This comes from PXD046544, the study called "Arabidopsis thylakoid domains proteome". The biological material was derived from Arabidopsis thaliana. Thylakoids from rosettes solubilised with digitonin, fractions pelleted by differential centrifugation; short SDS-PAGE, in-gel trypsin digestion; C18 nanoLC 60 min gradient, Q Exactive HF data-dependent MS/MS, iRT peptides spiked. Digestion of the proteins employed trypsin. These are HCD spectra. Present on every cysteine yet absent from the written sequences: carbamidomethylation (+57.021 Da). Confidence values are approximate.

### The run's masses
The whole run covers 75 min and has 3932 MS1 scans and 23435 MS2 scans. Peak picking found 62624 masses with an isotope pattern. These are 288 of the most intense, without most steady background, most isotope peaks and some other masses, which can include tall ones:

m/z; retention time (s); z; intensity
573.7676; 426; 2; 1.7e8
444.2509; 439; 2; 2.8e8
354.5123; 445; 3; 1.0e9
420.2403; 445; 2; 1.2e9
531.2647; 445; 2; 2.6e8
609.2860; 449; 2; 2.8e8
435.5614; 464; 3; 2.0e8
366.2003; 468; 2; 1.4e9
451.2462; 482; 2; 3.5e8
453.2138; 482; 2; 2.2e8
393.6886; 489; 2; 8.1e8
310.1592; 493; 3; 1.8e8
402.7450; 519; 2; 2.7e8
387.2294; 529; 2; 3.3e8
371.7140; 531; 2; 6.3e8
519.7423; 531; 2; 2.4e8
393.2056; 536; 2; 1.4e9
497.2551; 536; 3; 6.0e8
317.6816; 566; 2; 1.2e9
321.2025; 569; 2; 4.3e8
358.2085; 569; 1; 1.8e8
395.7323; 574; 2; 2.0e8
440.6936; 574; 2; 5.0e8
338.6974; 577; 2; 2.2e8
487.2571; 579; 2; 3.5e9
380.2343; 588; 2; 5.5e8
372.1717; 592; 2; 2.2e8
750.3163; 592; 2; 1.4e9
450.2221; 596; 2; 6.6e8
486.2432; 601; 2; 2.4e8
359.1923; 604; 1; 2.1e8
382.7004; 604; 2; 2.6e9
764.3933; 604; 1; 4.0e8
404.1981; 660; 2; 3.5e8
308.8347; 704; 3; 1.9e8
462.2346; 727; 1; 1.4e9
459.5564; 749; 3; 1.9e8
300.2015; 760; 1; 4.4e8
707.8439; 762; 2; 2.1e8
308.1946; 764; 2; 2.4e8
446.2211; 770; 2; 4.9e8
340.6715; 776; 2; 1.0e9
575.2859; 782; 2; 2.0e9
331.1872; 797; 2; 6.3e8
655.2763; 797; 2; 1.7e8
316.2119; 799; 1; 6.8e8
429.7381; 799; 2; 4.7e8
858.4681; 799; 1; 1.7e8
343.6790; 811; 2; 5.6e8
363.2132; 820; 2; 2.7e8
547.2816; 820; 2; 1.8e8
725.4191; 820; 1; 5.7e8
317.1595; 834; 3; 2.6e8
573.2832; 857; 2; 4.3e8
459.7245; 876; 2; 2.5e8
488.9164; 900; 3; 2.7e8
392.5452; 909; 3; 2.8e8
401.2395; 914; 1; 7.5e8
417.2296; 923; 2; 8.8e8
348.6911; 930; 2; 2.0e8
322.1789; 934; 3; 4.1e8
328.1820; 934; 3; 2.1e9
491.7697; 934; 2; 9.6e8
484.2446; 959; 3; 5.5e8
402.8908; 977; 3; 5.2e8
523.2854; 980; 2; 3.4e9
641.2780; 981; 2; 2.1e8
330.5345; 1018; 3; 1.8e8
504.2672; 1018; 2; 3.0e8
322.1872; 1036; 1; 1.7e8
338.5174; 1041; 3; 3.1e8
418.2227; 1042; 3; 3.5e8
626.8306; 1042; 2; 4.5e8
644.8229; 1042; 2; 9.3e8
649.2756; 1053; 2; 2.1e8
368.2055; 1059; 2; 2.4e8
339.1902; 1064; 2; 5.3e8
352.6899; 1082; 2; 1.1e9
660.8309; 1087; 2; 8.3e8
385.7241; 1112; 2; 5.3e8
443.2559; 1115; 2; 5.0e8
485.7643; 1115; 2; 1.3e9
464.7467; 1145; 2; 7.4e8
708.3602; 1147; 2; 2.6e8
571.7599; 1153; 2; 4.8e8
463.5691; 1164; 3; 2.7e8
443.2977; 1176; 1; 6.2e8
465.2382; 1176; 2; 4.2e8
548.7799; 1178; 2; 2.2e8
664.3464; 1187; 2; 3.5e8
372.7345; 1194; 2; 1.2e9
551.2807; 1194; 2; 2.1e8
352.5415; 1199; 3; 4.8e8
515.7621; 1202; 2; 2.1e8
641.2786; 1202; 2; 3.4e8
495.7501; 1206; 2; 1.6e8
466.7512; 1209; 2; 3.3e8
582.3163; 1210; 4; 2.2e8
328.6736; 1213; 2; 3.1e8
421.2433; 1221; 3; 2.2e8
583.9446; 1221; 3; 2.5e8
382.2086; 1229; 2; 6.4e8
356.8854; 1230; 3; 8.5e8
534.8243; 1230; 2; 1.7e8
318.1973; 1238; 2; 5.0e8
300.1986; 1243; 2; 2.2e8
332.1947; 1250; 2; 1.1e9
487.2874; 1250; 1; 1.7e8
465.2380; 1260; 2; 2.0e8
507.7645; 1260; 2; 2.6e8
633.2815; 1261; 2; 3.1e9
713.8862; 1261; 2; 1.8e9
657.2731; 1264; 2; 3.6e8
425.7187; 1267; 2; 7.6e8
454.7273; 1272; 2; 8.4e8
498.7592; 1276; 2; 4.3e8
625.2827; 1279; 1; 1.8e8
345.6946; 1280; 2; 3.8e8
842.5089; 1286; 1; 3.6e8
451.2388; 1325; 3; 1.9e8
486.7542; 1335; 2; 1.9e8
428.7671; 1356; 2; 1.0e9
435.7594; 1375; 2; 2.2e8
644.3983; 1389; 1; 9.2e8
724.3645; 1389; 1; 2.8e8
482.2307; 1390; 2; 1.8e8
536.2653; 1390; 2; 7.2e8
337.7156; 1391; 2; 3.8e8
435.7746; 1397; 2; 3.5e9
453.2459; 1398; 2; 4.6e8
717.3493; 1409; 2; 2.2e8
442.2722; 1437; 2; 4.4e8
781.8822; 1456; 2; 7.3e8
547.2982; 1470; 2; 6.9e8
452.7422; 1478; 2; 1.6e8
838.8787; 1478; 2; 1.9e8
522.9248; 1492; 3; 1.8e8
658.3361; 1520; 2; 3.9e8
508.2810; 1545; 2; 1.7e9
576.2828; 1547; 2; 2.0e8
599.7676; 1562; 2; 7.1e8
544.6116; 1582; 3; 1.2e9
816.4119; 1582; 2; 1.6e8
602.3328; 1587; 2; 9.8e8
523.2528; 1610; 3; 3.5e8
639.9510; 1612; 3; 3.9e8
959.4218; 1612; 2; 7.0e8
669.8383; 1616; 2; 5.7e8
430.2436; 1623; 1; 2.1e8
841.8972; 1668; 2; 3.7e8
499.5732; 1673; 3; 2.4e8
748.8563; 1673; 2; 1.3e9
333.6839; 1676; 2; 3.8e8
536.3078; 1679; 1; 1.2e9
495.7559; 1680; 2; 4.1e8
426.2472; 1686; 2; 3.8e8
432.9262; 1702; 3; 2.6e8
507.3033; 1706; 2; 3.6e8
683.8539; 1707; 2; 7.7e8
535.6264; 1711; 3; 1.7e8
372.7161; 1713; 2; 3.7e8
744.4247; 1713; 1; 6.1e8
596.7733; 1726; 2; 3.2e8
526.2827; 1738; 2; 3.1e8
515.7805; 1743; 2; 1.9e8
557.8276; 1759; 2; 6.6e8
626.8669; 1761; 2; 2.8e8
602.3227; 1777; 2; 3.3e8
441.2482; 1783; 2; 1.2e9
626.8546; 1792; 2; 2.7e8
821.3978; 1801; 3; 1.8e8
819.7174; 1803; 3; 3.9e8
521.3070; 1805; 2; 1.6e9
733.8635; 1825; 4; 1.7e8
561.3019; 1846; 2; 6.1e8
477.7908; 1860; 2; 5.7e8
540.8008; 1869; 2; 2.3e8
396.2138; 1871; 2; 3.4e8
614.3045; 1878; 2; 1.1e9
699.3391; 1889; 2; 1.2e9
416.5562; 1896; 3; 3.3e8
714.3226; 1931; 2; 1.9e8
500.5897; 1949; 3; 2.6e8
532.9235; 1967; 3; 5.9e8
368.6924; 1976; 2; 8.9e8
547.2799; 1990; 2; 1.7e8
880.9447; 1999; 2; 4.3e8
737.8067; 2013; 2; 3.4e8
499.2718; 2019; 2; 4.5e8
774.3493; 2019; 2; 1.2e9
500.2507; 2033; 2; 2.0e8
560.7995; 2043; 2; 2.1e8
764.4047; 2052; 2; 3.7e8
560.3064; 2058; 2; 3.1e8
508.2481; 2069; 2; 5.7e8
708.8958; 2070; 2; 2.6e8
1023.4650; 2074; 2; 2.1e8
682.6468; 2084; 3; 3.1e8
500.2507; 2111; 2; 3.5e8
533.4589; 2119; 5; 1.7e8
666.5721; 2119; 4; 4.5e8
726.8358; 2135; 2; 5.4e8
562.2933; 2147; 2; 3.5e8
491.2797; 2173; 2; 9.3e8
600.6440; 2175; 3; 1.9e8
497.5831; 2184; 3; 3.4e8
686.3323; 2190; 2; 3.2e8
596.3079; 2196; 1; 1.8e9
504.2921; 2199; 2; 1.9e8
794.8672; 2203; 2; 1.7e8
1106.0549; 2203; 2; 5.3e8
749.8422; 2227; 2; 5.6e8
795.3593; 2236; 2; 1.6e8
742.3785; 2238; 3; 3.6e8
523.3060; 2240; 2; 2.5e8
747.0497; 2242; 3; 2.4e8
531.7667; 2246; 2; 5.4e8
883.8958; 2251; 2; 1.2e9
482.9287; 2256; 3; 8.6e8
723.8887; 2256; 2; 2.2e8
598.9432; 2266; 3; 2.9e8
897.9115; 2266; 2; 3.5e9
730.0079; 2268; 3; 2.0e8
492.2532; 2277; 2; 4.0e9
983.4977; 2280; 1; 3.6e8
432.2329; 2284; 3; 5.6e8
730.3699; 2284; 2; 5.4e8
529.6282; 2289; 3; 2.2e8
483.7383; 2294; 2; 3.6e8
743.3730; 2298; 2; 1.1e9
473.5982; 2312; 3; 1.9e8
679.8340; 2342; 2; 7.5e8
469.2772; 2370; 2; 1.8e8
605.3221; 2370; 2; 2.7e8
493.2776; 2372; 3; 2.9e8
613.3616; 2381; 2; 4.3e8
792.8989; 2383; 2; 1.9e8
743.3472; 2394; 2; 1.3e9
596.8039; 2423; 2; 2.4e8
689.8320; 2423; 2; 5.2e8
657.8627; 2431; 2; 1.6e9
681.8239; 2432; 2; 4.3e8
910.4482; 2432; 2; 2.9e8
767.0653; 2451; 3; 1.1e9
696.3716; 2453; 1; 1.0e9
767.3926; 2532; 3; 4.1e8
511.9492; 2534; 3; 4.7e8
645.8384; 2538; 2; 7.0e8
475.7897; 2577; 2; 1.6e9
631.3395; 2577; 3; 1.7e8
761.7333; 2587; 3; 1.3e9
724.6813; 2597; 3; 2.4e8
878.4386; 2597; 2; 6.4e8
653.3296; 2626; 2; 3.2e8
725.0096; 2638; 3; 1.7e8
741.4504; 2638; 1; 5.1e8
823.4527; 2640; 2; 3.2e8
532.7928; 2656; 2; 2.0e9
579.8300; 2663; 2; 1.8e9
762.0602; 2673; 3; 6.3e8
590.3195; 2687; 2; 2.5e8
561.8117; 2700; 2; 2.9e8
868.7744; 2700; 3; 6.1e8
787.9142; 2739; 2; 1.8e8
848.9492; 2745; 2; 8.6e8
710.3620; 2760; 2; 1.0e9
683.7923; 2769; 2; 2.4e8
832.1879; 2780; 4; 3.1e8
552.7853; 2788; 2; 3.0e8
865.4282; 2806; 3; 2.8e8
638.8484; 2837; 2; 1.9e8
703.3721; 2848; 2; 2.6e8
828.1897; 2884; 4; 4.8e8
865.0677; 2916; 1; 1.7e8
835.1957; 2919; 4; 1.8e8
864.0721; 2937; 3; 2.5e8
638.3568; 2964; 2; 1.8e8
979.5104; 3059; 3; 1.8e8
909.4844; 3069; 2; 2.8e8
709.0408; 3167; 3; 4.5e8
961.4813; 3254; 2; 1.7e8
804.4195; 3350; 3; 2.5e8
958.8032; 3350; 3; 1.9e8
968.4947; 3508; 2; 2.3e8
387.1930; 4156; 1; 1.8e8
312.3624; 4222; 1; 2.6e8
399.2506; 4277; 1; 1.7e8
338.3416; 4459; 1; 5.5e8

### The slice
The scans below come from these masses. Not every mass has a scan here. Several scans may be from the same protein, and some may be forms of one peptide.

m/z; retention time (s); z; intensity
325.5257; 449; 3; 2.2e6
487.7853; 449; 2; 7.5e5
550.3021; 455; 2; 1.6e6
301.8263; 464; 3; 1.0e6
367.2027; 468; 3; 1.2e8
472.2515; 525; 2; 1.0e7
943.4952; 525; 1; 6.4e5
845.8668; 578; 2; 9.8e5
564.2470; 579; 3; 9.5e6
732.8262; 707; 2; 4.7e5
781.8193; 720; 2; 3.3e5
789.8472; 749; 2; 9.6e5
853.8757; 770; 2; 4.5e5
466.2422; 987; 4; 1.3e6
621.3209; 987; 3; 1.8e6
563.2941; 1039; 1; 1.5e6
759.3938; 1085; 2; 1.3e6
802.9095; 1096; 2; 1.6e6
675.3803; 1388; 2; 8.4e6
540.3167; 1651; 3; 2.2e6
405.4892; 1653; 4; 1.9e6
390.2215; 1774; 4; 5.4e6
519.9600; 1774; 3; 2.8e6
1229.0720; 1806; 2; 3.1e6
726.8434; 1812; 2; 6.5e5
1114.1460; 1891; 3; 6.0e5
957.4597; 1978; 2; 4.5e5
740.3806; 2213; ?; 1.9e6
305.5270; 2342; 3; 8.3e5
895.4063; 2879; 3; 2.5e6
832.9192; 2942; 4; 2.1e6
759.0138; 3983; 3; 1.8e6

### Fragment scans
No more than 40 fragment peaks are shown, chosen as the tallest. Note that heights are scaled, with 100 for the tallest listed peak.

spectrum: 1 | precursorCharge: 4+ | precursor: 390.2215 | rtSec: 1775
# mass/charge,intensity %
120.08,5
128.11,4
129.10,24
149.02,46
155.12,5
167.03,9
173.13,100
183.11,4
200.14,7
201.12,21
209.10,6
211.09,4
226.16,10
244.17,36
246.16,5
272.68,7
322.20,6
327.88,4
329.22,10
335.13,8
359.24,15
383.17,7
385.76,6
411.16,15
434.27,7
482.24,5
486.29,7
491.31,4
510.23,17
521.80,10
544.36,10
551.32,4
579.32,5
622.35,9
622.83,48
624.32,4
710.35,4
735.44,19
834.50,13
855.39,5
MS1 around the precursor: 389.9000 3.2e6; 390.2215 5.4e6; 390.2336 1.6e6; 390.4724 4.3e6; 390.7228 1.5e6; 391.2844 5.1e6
What it could be:
  LSLSDAHVLSYKPK | 99%
Source protein: Photosynthetic NDH subunit of subcomplex B 2, chloroplastic (PNSB2, Q94AQ8)
Fragment ions: 173.13: a(2), 622.83: y(11)^2+, 244.17: y(2), 129.10: y(1)-18, 201.12: b(2), 735.44: y(6), 411.16: internal-SDAH, 834.50: y(7), 521.80: y(9)^2+, 226.16: y(2)-18, 622.35: y(5), 486.29: y(8)^2+, 209.10: internal-AH, 579.32: y(10)^2+, 183.11: b(2)-18

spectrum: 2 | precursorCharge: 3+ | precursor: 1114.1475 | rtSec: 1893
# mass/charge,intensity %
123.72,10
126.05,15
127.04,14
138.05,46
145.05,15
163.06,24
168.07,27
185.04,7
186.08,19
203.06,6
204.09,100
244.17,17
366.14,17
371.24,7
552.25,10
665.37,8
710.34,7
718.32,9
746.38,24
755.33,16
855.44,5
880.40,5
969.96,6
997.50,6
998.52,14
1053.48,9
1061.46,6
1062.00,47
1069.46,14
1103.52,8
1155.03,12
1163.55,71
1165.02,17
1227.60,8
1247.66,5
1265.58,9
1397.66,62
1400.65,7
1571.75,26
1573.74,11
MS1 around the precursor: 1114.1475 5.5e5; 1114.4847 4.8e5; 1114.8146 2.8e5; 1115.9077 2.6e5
What it could be: not identified

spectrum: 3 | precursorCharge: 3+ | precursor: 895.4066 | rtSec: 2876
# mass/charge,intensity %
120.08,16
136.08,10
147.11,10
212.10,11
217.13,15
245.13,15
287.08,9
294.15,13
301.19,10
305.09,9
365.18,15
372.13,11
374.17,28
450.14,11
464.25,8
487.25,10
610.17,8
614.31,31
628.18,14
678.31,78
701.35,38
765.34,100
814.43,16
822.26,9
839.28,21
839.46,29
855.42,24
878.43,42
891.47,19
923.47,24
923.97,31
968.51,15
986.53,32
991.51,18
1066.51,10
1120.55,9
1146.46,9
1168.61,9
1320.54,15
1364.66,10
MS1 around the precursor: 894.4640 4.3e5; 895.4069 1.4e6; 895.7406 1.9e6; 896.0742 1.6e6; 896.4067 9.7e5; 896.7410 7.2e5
What it could be:
  GCSYCPNPPLSSPFELLSPSEAM(ox)K | 99%
Source protein: Photosynthetic NDH subunit of subcomplex B 2, chloroplastic (PNSB2, Q94AQ8)
Fragment ions: 765.34: y(7), 678.31: y(6), 878.43: y(8), 701.35: y(7)-64, 614.31: y(6)-64, 923.97: y(17)^2+ M+1, 374.17: y(7)-18^2+, 923.47: y(17)^2+, 839.28: b(7), 991.51: y(9), 120.08: immonium F, 217.13: internal-PF-28, 365.18: y(3), 1320.54: b(12), 245.13: internal-PF, 628.18: b(5), 294.15: y(2), 372.13: internal-CPN, 212.10: internal-PN, 450.14: b(4)-18, 1364.66: y(12), 136.08: immonium Y, 147.11: y(1), 301.19: y(3)-64, 487.25: y(9)-18^2+, 1120.55: y(10), 287.08: b(3)-18, 305.09: b(3), 1146.46: b(10), 822.26: b(7)-17, 610.17: b(5)-18

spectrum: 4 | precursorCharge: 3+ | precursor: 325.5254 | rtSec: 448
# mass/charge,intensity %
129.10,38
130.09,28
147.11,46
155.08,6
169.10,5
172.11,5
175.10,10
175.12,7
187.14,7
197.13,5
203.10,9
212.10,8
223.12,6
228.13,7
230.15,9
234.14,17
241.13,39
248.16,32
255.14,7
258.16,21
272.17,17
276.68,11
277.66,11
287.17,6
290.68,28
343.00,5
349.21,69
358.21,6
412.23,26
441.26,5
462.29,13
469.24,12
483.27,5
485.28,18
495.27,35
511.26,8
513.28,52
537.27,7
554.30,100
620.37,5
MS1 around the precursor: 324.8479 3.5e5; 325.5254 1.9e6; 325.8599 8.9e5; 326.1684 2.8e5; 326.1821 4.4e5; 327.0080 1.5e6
What it could be:
  TRPGTITTK | 99%
Source protein: Protein HIGH CHLOROPHYLL FLUORESCENCE PHENOTYPE 173, chloroplastic (HCF173, Q8W4D6)
Fragment ions: 349.21: y(3), 513.28: b(5), 147.11: y(1), 241.13: b(2)-17, 129.10: y(1)-18, 495.27: b(5)-18, 248.16: y(2), 130.09: y(1)-17, 412.23: b(4), 258.16: b(2), 485.28: a(5), 462.29: y(4), 230.15: y(2)-18, 203.10: internal-TT, 155.08: internal-PG, 620.37: y(6)

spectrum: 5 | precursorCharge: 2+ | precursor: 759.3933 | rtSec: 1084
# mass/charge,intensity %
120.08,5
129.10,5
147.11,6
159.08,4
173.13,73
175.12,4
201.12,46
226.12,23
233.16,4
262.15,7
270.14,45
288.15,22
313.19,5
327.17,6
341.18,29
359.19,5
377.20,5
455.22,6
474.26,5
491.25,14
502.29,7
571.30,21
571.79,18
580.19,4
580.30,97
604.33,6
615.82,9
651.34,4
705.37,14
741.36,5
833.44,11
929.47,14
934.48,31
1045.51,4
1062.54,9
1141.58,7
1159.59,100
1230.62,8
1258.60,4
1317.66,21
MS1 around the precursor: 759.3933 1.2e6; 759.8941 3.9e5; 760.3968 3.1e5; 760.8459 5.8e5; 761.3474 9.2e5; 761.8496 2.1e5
What it could be:
  SISAPQTQTINTEK | 99%
Source protein: Photosynthetic NDH subunit of subcomplex B 2, chloroplastic (PNSB2, Q94AQ8)
Fragment ions: 1159.59: y(10), 580.30: y(10)^2+, 173.13: a(2), 201.12: b(2), 270.14: b(3)-18, 934.48: y(8), 341.18: b(4)-18, 226.12: internal-PQ, 288.15: b(3), 571.30: y(10)-18^2+, 1317.66: y(12), 571.79: y(10)-17^2+, 491.25: y(4), 705.37: y(6), 833.44: y(7), 1062.54: y(9), 615.82: y(11)^2+, 1230.62: y(11), 1141.58: b(11), 604.33: y(5), 327.17: internal-PQT, 147.11: y(1), 455.22: internal-PQTQ, 377.20: y(3), 359.19: b(4), 129.10: y(1)-18, 1045.51: y(9)-17, 159.08: internal-SA

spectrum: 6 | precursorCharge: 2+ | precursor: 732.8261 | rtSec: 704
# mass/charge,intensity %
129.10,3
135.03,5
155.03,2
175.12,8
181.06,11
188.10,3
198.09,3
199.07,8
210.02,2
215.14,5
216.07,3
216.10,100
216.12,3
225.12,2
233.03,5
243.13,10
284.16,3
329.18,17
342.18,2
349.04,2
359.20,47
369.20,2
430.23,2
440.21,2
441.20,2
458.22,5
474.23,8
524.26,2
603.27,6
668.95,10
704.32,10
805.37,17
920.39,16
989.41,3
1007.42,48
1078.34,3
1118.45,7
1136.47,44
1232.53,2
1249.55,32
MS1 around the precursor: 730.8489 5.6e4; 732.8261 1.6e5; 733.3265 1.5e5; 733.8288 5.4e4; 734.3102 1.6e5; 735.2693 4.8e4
What it could be:
  SQIESDTTEDPSR | 99%
Source protein: Protein LPA2 (LPA2, F4KDA6)
Fragment ions: 216.10: b(2), 1007.42: y(9), 359.20: y(3), 1136.47: y(10), 1249.55: y(11), 805.37: y(7), 329.18: b(3), 920.39: y(8), 704.32: y(6), 243.13: internal-IE, 175.12: y(1), 474.23: y(4), 199.07: b(2)-17, 1118.45: y(10)-18, 603.27: y(5), 458.22: b(4), 215.14: internal-IE-28, 989.41: y(9)-18, 188.10: a(2), 198.09: b(2)-18, 440.21: b(4)-18, 430.23: a(4), 1232.53: y(11)-17, 342.18: y(3)-17, 225.12: internal-IE-18, 441.20: b(4)-17

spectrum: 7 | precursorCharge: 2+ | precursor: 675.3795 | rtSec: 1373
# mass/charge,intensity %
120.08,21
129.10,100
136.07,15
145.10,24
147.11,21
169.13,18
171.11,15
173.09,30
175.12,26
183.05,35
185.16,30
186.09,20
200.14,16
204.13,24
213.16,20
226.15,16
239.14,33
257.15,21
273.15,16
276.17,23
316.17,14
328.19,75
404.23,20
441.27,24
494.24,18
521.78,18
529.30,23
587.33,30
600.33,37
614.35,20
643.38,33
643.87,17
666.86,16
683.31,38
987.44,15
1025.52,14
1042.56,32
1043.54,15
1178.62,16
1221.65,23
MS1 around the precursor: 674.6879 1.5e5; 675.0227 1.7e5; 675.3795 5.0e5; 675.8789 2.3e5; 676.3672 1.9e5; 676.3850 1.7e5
What it could be:
  KPVTLKPGIM(ox)SY | 45%
  KPVTLKP(ox)GIMSY | 10%
  something else | 45%
Source protein: Photosynthetic NDH subunit of subcomplex B 2, chloroplastic (PNSB2, Q94AQ8), if the peptide is right
Fragment ions for the leading candidate: 683.31: y(6), 643.38: prec-64^2+, 1221.65: y(11), 666.86: prec-17^2+, 226.15: b(2), 136.07: immonium Y, 1025.52: y(9)

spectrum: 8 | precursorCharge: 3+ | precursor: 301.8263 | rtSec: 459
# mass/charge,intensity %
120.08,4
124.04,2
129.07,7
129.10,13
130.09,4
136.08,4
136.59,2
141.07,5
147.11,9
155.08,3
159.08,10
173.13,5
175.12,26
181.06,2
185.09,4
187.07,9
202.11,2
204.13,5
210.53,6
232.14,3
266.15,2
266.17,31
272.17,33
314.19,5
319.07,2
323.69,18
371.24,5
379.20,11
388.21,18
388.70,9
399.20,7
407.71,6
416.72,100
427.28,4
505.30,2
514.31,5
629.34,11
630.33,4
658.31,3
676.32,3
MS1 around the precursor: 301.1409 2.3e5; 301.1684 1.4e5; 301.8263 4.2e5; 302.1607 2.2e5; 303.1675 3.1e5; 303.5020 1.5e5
What it could be:
  AGEDSLRR | 99%
Source protein: Protein HIGH CHLOROPHYLL FLUORESCENCE PHENOTYPE 173, chloroplastic (HCF173, Q8W4D6)
Fragment ions: 416.72: y(7)^2+, 266.17: y(4)^2+, 175.12: y(1), 388.21: y(6)^2+, 323.69: y(5)^2+, 629.34: y(5)-17, 379.20: y(6)-18^2+, 159.08: internal-GE-28, 187.07: internal-GE, 129.07: b(2), 407.71: y(7)-18^2+, 514.31: y(4)-17, 314.19: y(2)-17, 427.28: y(3)-17

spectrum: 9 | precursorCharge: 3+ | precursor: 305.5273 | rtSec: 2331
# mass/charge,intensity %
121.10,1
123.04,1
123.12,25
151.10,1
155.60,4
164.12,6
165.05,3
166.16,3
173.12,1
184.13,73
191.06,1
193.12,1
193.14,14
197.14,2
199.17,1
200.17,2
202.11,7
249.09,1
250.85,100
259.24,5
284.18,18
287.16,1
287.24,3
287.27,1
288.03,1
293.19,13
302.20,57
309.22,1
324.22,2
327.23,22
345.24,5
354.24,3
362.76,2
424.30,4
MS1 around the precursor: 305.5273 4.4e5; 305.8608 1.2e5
What it could be: no confident match

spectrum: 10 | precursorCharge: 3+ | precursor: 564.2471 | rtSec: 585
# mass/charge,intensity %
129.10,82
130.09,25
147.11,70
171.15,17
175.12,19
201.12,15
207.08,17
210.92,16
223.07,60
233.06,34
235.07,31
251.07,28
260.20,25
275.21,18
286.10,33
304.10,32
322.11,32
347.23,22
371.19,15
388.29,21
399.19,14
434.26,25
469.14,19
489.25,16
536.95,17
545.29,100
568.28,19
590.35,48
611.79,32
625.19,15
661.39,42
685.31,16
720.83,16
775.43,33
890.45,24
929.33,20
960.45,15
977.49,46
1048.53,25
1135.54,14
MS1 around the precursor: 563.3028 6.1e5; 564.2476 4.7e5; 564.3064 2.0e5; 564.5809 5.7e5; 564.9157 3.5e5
What it could be:
  M(diox)SAM(ox)SSASDNASDLKK | 90%
Source protein: ATP synthase gamma chain 1, chloroplastic (ATPC1, Q01908)
Fragment ions: 129.10: y(1)-18, 147.11: y(1), 223.07: a(2), 590.35: y(5), 977.49: y(9), 661.39: y(6), 233.06: b(2)-18, 775.43: y(7), 611.79: y(12)^2+, 322.11: b(3), 304.10: b(3)-18, 235.07: internal-M(ox)S, 251.07: b(2), 1048.53: y(10), 130.09: y(1)-17, 890.45: y(8), 388.29: y(3), 469.14: b(4), 568.28: y(11)^2+, 275.21: y(2), 207.08: internal-M(ox)S-28, 685.31: y(13)^2+, 489.25: y(9)^2+, 720.83: y(14)^2+, 625.19: b(6)-18, 960.45: y(9)-17, 1135.54: y(11)

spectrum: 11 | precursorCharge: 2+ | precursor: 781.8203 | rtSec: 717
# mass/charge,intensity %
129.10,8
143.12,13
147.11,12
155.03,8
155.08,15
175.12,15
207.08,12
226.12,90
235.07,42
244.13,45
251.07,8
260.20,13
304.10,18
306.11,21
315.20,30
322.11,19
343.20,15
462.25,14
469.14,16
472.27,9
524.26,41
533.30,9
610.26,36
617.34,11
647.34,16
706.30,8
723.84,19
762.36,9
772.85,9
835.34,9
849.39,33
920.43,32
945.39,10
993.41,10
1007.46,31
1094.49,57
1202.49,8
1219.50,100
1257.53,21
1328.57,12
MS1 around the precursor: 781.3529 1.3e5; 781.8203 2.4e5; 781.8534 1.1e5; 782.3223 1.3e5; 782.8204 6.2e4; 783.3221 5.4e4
Against scan 10, this peptide measures about 128.09 Da lighter. Shared peaks include scan 10's b(4) and y(1). Moved by the same mass: that scan's y(3) to 260.20 (y(2) here), y(5) to 462.25 (y(4) here), y(6) to 533.30 (y(5) here), y(7) to 647.34 (y(6) here), y(8) to 762.36 (y(7) here).
What it could be:
  M(ox)SAM(diox)SSASDNASDLK | 90%
Source protein: ATP synthase gamma chain 1, chloroplastic (ATPC1, Q01908)
Fragment ions: 1094.49: y(11), 235.07: b(2), 849.39: y(8), 920.43: y(9), 1007.46: y(10), 306.11: b(3), 1257.53: y(12), 322.11: internal-SAM(diox), 304.10: internal-SAM(diox)-18, 647.34: y(6), 469.14: b(4), 462.25: y(4), 260.20: y(2), 147.11: y(1), 207.08: a(2), 1328.57: y(13), 533.30: y(5), 762.36: y(7), 129.10: y(1)-18

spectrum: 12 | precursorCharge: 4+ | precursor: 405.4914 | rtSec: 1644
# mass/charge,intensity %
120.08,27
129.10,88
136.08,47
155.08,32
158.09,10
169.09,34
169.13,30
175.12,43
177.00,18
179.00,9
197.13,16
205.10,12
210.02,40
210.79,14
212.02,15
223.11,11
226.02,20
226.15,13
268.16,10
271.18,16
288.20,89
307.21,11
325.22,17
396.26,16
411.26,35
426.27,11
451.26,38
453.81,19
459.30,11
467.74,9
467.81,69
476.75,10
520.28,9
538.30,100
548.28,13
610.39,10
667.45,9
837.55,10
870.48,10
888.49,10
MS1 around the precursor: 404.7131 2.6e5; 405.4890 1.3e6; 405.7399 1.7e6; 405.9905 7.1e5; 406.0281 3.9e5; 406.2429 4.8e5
What it could be:
  KPVTLKPGIM(ox)SYLR | 90%
Source protein: Photosynthetic NDH subunit of subcomplex B 2, chloroplastic (PNSB2, Q94AQ8)
Fragment ions: 538.30: y(4), 288.20: y(2), 467.81: b(9)^2+, 136.08: immonium Y, 175.12: y(1), 451.26: y(3), 411.26: b(8)^2+, 155.08: internal-PG, 169.13: internal-PV-28, 325.22: b(3), 271.18: y(2)-17, 197.13: internal-PV, 396.26: internal-LKPG, 226.15: b(2), 307.21: b(3)-18, 459.30: b(9)-17^2+, 426.27: b(4), 158.09: y(1)-17, 888.49: y(8)-64, 268.16: internal-PGI, 476.75: y(8)^2+, 520.28: y(4)-18, 667.45: b(6), 467.74: y(8)-18^2+

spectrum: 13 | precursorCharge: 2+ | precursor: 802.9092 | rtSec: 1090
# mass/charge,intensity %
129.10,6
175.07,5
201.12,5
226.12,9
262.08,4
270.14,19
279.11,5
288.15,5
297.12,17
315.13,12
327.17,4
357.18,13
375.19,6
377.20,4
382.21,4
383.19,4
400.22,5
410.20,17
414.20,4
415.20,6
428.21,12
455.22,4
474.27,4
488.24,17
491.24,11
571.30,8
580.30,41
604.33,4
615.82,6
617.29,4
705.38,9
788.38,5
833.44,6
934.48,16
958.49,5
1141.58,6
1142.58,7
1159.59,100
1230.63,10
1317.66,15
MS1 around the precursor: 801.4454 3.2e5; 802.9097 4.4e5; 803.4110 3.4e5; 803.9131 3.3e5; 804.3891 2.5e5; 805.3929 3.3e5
Relative to scan 5, the neutral mass is about 87.03 Da heavier. Shared peaks include scan 5's y(6), y(7), y(8), y(10), y(10)^2+, y(11), y(11)^2+ and y(12). Moved by the same mass: that scan's b(2) to 288.15 (b(3) here), b(3) to 375.19 (b(4) here).
What it could be:
  SSISAPQTQTINTEK | 99%
Source protein: Photosynthetic NDH subunit of subcomplex B 2, chloroplastic (PNSB2, Q94AQ8)
Fragment ions: 1159.59: y(10), 580.30: y(10)^2+, 270.14: b(3)-18, 934.48: y(8), 1317.66: y(12), 357.18: b(4)-18, 428.21: b(5)-18, 491.24: y(4), 1230.63: y(11), 705.38: y(6), 226.12: internal-PQ, 571.30: y(10)-18^2+, 1142.58: y(10)-17, 1141.58: y(10)-18, 833.44: y(7), 615.82: y(11)^2+, 375.19: b(4), 129.10: y(1)-18, 175.07: b(2), 288.15: b(3), 201.12: internal-SI, 455.22: internal-PQTQ, 377.20: y(3), 604.33: y(5), 327.17: internal-PQT

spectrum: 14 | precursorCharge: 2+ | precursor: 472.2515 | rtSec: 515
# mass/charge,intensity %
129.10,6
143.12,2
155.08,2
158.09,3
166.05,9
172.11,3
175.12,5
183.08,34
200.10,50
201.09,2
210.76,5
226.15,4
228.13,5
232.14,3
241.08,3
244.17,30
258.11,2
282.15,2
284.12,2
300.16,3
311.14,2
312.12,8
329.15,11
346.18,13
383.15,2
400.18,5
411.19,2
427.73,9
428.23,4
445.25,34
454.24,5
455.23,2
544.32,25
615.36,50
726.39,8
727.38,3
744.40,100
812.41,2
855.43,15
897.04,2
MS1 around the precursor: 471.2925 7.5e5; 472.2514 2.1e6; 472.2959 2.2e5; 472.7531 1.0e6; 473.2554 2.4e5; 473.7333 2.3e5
What it could be:
  AQEAVVNGR | 99%
Source protein: ATP synthase gamma chain 1, chloroplastic (ATPC1, Q01908)
Fragment ions: 744.40: y(7), 615.36: y(6), 200.10: b(2), 183.08: b(2)-17, 445.25: y(4), 544.32: y(5), 855.43: y(8)-17, 346.18: y(3), 329.15: b(3), 427.73: y(8)-18^2+, 312.12: b(3)-17, 726.39: y(7)-18, 175.12: y(1), 400.18: b(4), 428.23: y(4)-17, 172.11: a(2), 300.16: internal-EAV, 727.38: y(7)-17, 158.09: y(1)-17, 232.14: y(2), 201.09: internal-EA, 258.11: internal-QE, 383.15: b(4)-17, 282.15: internal-EAV-18, 311.14: b(3)-18

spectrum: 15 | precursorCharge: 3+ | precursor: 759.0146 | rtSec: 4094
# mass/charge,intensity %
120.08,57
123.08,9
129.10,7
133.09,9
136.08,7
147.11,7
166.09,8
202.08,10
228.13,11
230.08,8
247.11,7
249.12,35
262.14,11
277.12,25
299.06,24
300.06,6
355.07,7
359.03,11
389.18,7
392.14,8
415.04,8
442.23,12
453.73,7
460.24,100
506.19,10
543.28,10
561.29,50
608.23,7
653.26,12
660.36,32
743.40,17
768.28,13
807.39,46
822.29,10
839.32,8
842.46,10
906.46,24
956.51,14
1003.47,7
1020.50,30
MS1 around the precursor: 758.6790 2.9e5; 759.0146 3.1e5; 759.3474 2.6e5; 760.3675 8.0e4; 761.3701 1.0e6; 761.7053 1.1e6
What it could be: no reliable match
A peptide near this m/z would explain some peaks: FEDNFDATSNLNVM(ox)VTPTDK (3+), giving 147.11: y(1), 277.12: b(2), 392.14: b(3), 460.24: y(4), 506.19: b(4), 561.29: y(5), 653.26: b(5), 660.36: y(6), 768.28: b(6), 807.39: y(7), 839.32: b(7), 906.46: y(8), 1020.50: y(9)

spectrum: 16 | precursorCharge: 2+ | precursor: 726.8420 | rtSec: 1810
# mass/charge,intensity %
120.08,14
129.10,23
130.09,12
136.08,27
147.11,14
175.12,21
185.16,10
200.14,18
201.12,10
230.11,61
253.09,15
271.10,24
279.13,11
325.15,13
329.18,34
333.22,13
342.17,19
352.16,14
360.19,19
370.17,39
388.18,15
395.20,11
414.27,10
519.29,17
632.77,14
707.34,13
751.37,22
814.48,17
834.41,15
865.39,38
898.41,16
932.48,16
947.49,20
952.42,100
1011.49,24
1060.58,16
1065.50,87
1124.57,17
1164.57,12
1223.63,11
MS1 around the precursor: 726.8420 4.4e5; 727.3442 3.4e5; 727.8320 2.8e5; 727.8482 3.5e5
What it could be:
  GGSSVISGCEWSVK | 99%
Source protein: a variant or close relative of Photosynthetic NDH subunit of subcomplex B 2, chloroplastic (PNSB2, Q94AQ8)
Fragment ions: 952.42: y(8), 1065.50: y(9), 370.17: b(5)-18, 865.39: y(7), 271.10: b(4)-18, 129.10: y(1)-18, 360.19: a(5), 519.29: y(4), 388.18: b(5), 147.11: y(1), 333.22: y(3), 1164.57: y(10), 130.09: y(1)-17, 201.12: internal-IS

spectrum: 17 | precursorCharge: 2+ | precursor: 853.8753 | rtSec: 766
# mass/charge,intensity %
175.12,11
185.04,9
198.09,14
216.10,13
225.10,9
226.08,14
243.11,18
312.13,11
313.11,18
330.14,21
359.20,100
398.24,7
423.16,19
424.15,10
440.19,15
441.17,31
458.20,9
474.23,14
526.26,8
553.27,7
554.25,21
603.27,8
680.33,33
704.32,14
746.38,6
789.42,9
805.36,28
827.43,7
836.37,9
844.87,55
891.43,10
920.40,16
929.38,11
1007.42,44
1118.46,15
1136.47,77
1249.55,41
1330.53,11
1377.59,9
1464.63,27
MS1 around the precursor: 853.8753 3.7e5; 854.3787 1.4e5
Against scan 6, this peptide measures about 242.10 Da heavier. The peaks in common include that scan's y(4), y(5), y(6), y(7), y(8), y(9), y(10) and y(11). Shifted by that mass: that scan's b(2) to 458.20 (b(4) here).
What it could be:
  QNSQIESDTTEDPSR | 99%
Source protein: Protein LPA2 (LPA2, F4KDA6)
Fragment ions: 359.20: y(3), 1136.47: y(10), 844.87: prec-18^2+, 1007.42: y(9), 1249.55: y(11), 441.17: b(4)-17, 805.36: y(7), 1464.63: y(13), 330.14: b(3), 554.25: b(5)-17, 243.11: b(2), 313.11: b(3)-17, 920.40: y(8), 1118.46: y(10)-18, 440.19: b(4)-18, 226.08: b(2)-17, 198.09: internal-SQ-18, 474.23: y(4), 704.32: y(6), 216.10: internal-SQ, 312.13: b(3)-18, 1330.53: b(12)-18, 175.12: y(1), 225.10: b(2)-18, 1377.59: y(12), 458.20: b(4), 603.27: y(5), 553.27: b(5)-18

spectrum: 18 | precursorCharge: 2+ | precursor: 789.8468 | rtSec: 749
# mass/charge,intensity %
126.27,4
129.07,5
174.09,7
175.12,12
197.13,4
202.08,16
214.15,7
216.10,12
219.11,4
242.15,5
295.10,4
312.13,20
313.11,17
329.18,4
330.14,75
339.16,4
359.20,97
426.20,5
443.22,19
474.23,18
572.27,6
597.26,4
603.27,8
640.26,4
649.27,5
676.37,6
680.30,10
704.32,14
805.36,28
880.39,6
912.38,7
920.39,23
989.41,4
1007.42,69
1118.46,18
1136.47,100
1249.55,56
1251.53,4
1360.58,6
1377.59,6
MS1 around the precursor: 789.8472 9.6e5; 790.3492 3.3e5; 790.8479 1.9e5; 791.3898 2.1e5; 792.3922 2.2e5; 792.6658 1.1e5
Compared with scan 6, the neutral mass is about 114.04 Da heavier. Recurring here: scan 6's y(4), y(5), y(6), y(7), y(8), y(9), y(10) and y(11). Moved by the same mass: scan 6's b(2) to 330.14 (b(3) here), b(3) to 443.22 (b(4) here), b(4) to 572.27 (b(5) here).
What it could be:
  NSQIESDTTEDPSR | 99%
Source protein: Protein LPA2 (LPA2, F4KDA6)
Fragment ions: 1136.47: y(10), 359.20: y(3), 330.14: b(3), 1007.42: y(9), 1249.55: y(11), 805.36: y(7), 920.39: y(8), 312.13: b(3)-18, 443.22: b(4), 1118.46: y(10)-18, 474.23: y(4), 313.11: b(3)-17, 202.08: b(2), 704.32: y(6), 175.12: y(1), 216.10: internal-SQ, 680.30: y(12)-18^2+, 603.27: y(5), 174.09: a(2), 214.15: internal-QI-28, 1360.58: y(12)-17, 572.27: b(5), 242.15: internal-QI, 426.20: b(4)-17, 989.41: y(9)-18, 329.18: internal-SQI

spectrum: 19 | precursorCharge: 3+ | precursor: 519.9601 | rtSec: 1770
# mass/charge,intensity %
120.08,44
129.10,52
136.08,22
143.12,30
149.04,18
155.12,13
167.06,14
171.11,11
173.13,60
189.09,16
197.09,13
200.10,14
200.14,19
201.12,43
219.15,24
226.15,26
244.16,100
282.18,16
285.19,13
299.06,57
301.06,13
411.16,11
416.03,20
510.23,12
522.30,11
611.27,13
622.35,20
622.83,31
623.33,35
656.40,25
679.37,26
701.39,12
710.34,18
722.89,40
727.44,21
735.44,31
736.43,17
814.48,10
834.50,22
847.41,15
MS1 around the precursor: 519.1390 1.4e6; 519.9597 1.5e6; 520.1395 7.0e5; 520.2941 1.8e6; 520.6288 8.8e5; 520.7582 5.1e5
Same neutral mass as scan 1, at another charge and at about the same time. Recurring here: scan 1's b(2), y(2), y(5), y(6), y(7) and y(11)^2+.
What it could be:
  LSLSDAHVLSYKPK | 99%
Source protein: Photosynthetic NDH subunit of subcomplex B 2, chloroplastic (PNSB2, Q94AQ8)
Fragment ions: 244.16: y(2), 173.13: a(2), 129.10: y(1)-18, 201.12: b(2), 722.89: y(13)^2+, 735.44: y(6), 622.83: y(11)^2+, 679.37: y(12)^2+, 226.15: y(2)-18, 834.50: y(7), 136.08: immonium Y, 622.35: y(5), 411.16: internal-SDAH

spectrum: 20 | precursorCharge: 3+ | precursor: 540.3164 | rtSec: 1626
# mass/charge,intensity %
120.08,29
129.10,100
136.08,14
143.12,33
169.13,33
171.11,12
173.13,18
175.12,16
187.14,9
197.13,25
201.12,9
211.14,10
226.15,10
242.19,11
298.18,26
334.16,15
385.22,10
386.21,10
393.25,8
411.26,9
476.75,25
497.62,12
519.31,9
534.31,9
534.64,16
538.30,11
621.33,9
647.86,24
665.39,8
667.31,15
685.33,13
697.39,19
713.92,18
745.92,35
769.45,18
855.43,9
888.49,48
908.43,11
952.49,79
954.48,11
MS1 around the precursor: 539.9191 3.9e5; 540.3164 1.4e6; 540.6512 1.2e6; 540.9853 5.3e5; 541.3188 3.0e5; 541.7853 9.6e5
The same neutral mass as scan 12, at another charge and at about the same time. The peaks in common include that scan's b(2), y(1), y(4) and y(8)^2+.
What it could be:
  KPVTLKPGIM(ox)SYLR | 99%
Source protein: Photosynthetic NDH subunit of subcomplex B 2, chloroplastic (PNSB2, Q94AQ8)
Fragment ions: 952.49: y(8), 888.49: y(8)-64, 745.92: y(13)^2+, 143.12: internal-GI-28, 169.13: internal-PV-28, 298.18: internal-PVT, 197.13: internal-PV, 476.75: y(8)^2+, 647.86: y(11)^2+, 697.39: y(12)^2+, 713.92: y(13)-64^2+, 173.13: internal-VT-28, 175.12: y(1), 534.64: prec-17^3+, 334.16: y(5)-18^2+, 136.08: immonium Y, 685.33: y(5), 497.62: y(13)^3+, 171.11: internal-GI, 538.30: y(4), 242.19: internal-LK, 226.15: b(2), 621.33: y(5)-64, 201.12: internal-VT, 855.43: y(7), 534.31: prec-18^3+, 411.26: internal-PVTL

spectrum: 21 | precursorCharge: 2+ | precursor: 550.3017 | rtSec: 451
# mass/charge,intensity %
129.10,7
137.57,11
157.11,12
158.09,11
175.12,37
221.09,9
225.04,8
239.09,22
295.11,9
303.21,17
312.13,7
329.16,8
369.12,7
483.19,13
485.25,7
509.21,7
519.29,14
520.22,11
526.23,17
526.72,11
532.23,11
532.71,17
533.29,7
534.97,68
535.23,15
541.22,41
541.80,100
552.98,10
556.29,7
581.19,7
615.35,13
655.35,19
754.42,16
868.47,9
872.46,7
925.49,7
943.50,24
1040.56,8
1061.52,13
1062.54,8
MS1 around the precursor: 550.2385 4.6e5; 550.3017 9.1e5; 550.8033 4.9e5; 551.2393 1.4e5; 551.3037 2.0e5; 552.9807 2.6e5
Relative to scan 14, the neutral mass is about 156.10 Da heavier. The peaks in common include that scan's y(1) and y(6). Shifted by that mass: that scan's b(3) to 485.25 (b(4) here), b(4) to 556.29 (b(5) here).
What it could be:
  RAQEAVVNGR | 99%
Source protein: ATP synthase gamma chain 1, chloroplastic (ATPC1, Q01908)
Fragment ions: 175.12: y(1), 943.50: y(9), 655.35: b(6), 754.42: b(7), 615.35: y(6), 157.11: y(1)-18, 158.09: y(1)-17, 868.47: b(8), 329.16: y(3)-17, 556.29: b(5), 872.46: y(8), 925.49: b(9), 485.25: b(4)

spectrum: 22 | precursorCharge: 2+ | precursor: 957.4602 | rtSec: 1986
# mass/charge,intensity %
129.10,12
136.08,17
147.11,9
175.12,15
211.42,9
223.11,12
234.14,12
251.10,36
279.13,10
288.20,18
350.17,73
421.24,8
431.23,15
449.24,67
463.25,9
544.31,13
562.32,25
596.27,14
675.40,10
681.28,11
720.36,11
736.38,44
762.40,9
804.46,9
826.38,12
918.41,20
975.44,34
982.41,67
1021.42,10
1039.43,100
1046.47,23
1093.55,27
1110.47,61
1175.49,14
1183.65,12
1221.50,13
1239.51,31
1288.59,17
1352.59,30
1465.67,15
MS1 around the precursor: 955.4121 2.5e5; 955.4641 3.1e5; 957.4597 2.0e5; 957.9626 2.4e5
What it could be:
  SYVVILEAGPSSDM(ox)SQSK | 99%
Source protein: Protein HIGH CHLOROPHYLL FLUORESCENCE PHENOTYPE 173, chloroplastic (HCF173, Q8W4D6)
Fragment ions: 1039.43: y(10), 350.17: b(3), 982.41: y(9), 449.24: b(4), 1110.47: y(11), 251.10: b(2), 975.44: y(10)-64, 1239.51: y(12), 1352.59: y(13), 562.32: b(5), 1046.47: y(11)-64, 918.41: y(9)-64, 136.08: immonium Y, 1288.59: y(13)-64, 1465.67: b(14), 431.23: b(4)-18, 596.27: y(5), 544.31: b(5)-18, 1221.50: y(12)-18, 234.14: y(2), 129.10: y(1)-18, 223.11: a(2), 675.40: b(6), 1021.42: y(10)-18, 147.11: y(1), 804.46: b(7), 421.24: a(4)

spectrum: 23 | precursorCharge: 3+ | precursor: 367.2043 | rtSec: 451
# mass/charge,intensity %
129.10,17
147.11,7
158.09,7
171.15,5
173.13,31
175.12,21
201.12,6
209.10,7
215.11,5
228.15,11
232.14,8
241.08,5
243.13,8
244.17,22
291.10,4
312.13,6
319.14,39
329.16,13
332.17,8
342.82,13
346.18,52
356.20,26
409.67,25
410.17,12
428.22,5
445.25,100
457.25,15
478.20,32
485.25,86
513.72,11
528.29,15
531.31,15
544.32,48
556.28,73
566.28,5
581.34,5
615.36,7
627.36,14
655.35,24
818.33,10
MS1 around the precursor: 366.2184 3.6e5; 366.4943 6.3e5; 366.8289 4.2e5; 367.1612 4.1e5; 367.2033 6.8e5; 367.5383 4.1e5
Same neutral mass as scan 21, in a different charge state and at about the same time. The peaks in common include scan 21's b(4), b(5), b(6), y(1) and y(6).
What it could be:
  RAQEAVVNGR | 99%
Source protein: ATP synthase gamma chain 1, chloroplastic (ATPC1, Q01908)
Fragment ions: 445.25: y(4), 485.25: b(4), 556.28: b(5), 346.18: y(3), 544.32: y(5), 356.20: b(3), 655.35: b(6), 175.12: y(1), 457.25: a(4), 528.29: a(5), 627.36: a(6), 329.16: y(3)-17, 228.15: b(2), 232.14: y(2), 243.13: b(4)^2+, 615.36: y(6), 158.09: y(1)-17, 215.11: y(2)-17, 428.22: y(4)-17

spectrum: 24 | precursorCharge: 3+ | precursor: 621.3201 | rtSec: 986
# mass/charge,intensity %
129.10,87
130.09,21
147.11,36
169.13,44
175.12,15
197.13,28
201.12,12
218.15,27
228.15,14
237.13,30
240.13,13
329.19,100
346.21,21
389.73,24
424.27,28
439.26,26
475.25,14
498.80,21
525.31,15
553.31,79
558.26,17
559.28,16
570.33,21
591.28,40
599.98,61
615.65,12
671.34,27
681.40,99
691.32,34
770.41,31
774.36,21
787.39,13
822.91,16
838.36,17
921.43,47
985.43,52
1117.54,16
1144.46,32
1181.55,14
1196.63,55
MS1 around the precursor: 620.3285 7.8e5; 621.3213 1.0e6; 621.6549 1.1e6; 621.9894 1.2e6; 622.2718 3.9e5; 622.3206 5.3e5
What it could be:
  RAPVEKPVFM(ox)SEEGAAK | 99%
Source protein: Protein LPA2 (LPA2, F4KDA6)
Fragment ions: 681.40: b(6), 129.10: y(1)-18, 553.31: b(5), 599.98: prec-64^3+, 985.43: y(9), 921.43: y(9)-64, 169.13: internal-PV-28, 591.28: y(11)^2+, 147.11: y(1), 691.32: y(7), 197.13: internal-PV, 424.27: b(4), 218.15: y(2), 439.26: b(8)^2+, 389.73: b(7)^2+, 774.36: y(8)-64, 130.09: y(1)-17, 346.21: y(4), 838.36: y(8), 1117.54: y(11)-64, 559.28: y(11)-64^2+, 822.91: b(15)^2+, 525.31: a(5), 1181.55: y(11), 475.25: y(5), 228.15: b(2), 787.39: b(14)^2+, 201.12: y(2)-17, 615.65: prec-17^3+

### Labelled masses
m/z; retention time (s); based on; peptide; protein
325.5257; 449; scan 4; TRPGTITTK; HCF173
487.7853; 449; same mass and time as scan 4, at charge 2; TRPGTITTK; HCF173
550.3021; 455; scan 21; RAQEAVVNGR; ATPC1
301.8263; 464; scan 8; AGEDSLRR; HCF173
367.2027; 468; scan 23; RAQEAVVNGR; ATPC1
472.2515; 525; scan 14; AQEAVVNGR; ATPC1
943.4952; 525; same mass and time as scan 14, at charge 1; AQEAVVNGR; ATPC1
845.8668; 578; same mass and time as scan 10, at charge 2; M(diox)SAM(ox)SSASDNASDLKK; ATPC1
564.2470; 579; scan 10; M(diox)SAM(ox)SSASDNASDLKK; ATPC1
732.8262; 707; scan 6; SQIESDTTEDPSR; LPA2
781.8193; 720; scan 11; M(ox)SAM(diox)SSASDNASDLK; ATPC1
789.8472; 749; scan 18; NSQIESDTTEDPSR; LPA2
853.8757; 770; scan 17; QNSQIESDTTEDPSR; LPA2
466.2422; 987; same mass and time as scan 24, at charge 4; RAPVEKPVFM(ox)SEEGAAK; LPA2
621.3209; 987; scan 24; RAPVEKPVFM(ox)SEEGAAK; LPA2
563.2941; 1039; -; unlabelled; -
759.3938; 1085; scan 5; SISAPQTQTINTEK; PNSB2
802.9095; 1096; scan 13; SSISAPQTQTINTEK; PNSB2
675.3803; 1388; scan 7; KPVTLKPGIM(ox)SY (only a guess); PNSB2, if the peptide is right
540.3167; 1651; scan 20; KPVTLKPGIM(ox)SYLR; PNSB2
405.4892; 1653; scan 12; KPVTLKPGIM(ox)SYLR; PNSB2
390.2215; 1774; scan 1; LSLSDAHVLSYKPK; PNSB2
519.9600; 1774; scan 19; LSLSDAHVLSYKPK; PNSB2
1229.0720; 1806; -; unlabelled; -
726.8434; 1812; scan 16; GGSSVISGCEWSVK; a variant or close relative of PNSB2
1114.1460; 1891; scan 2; unlabelled; -
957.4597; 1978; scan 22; SYVVILEAGPSSDM(ox)SQSK; HCF173
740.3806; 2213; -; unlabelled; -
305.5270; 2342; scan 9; unlabelled; -
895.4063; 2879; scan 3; GCSYCPNPPLSSPFELLSPSEAM(ox)K; PNSB2
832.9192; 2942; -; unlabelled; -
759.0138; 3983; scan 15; unlabelled; -

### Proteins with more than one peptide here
- Scans 1, 3, 5, 12, 13, 16, 19 and 20: 6 peptides of Photosynthetic NDH subunit of subcomplex B 2, chloroplastic (PNSB2, Q94AQ8) or of its close relatives. Scan 7 may belong here too.
- Scans 4, 8 and 22: 3 peptides of Protein HIGH CHLOROPHYLL FLUORESCENCE PHENOTYPE 173, chloroplastic (HCF173, Q8W4D6). These scans cover residues 65-73, 369-386 and 493-500 of its 598 residues.
- Scans 6, 17, 18 and 24: 4 peptides of Protein LPA2 (LPA2, F4KDA6). These scans cover residues 32-46 and 89-105 of its 185 residues.
- Scans 10, 11, 14, 21 and 23: 4 peptides of ATP synthase gamma chain 1, chloroplastic (ATPC1, Q01908). These scans cover residues 83-92 and 329-344 of its 373 residues.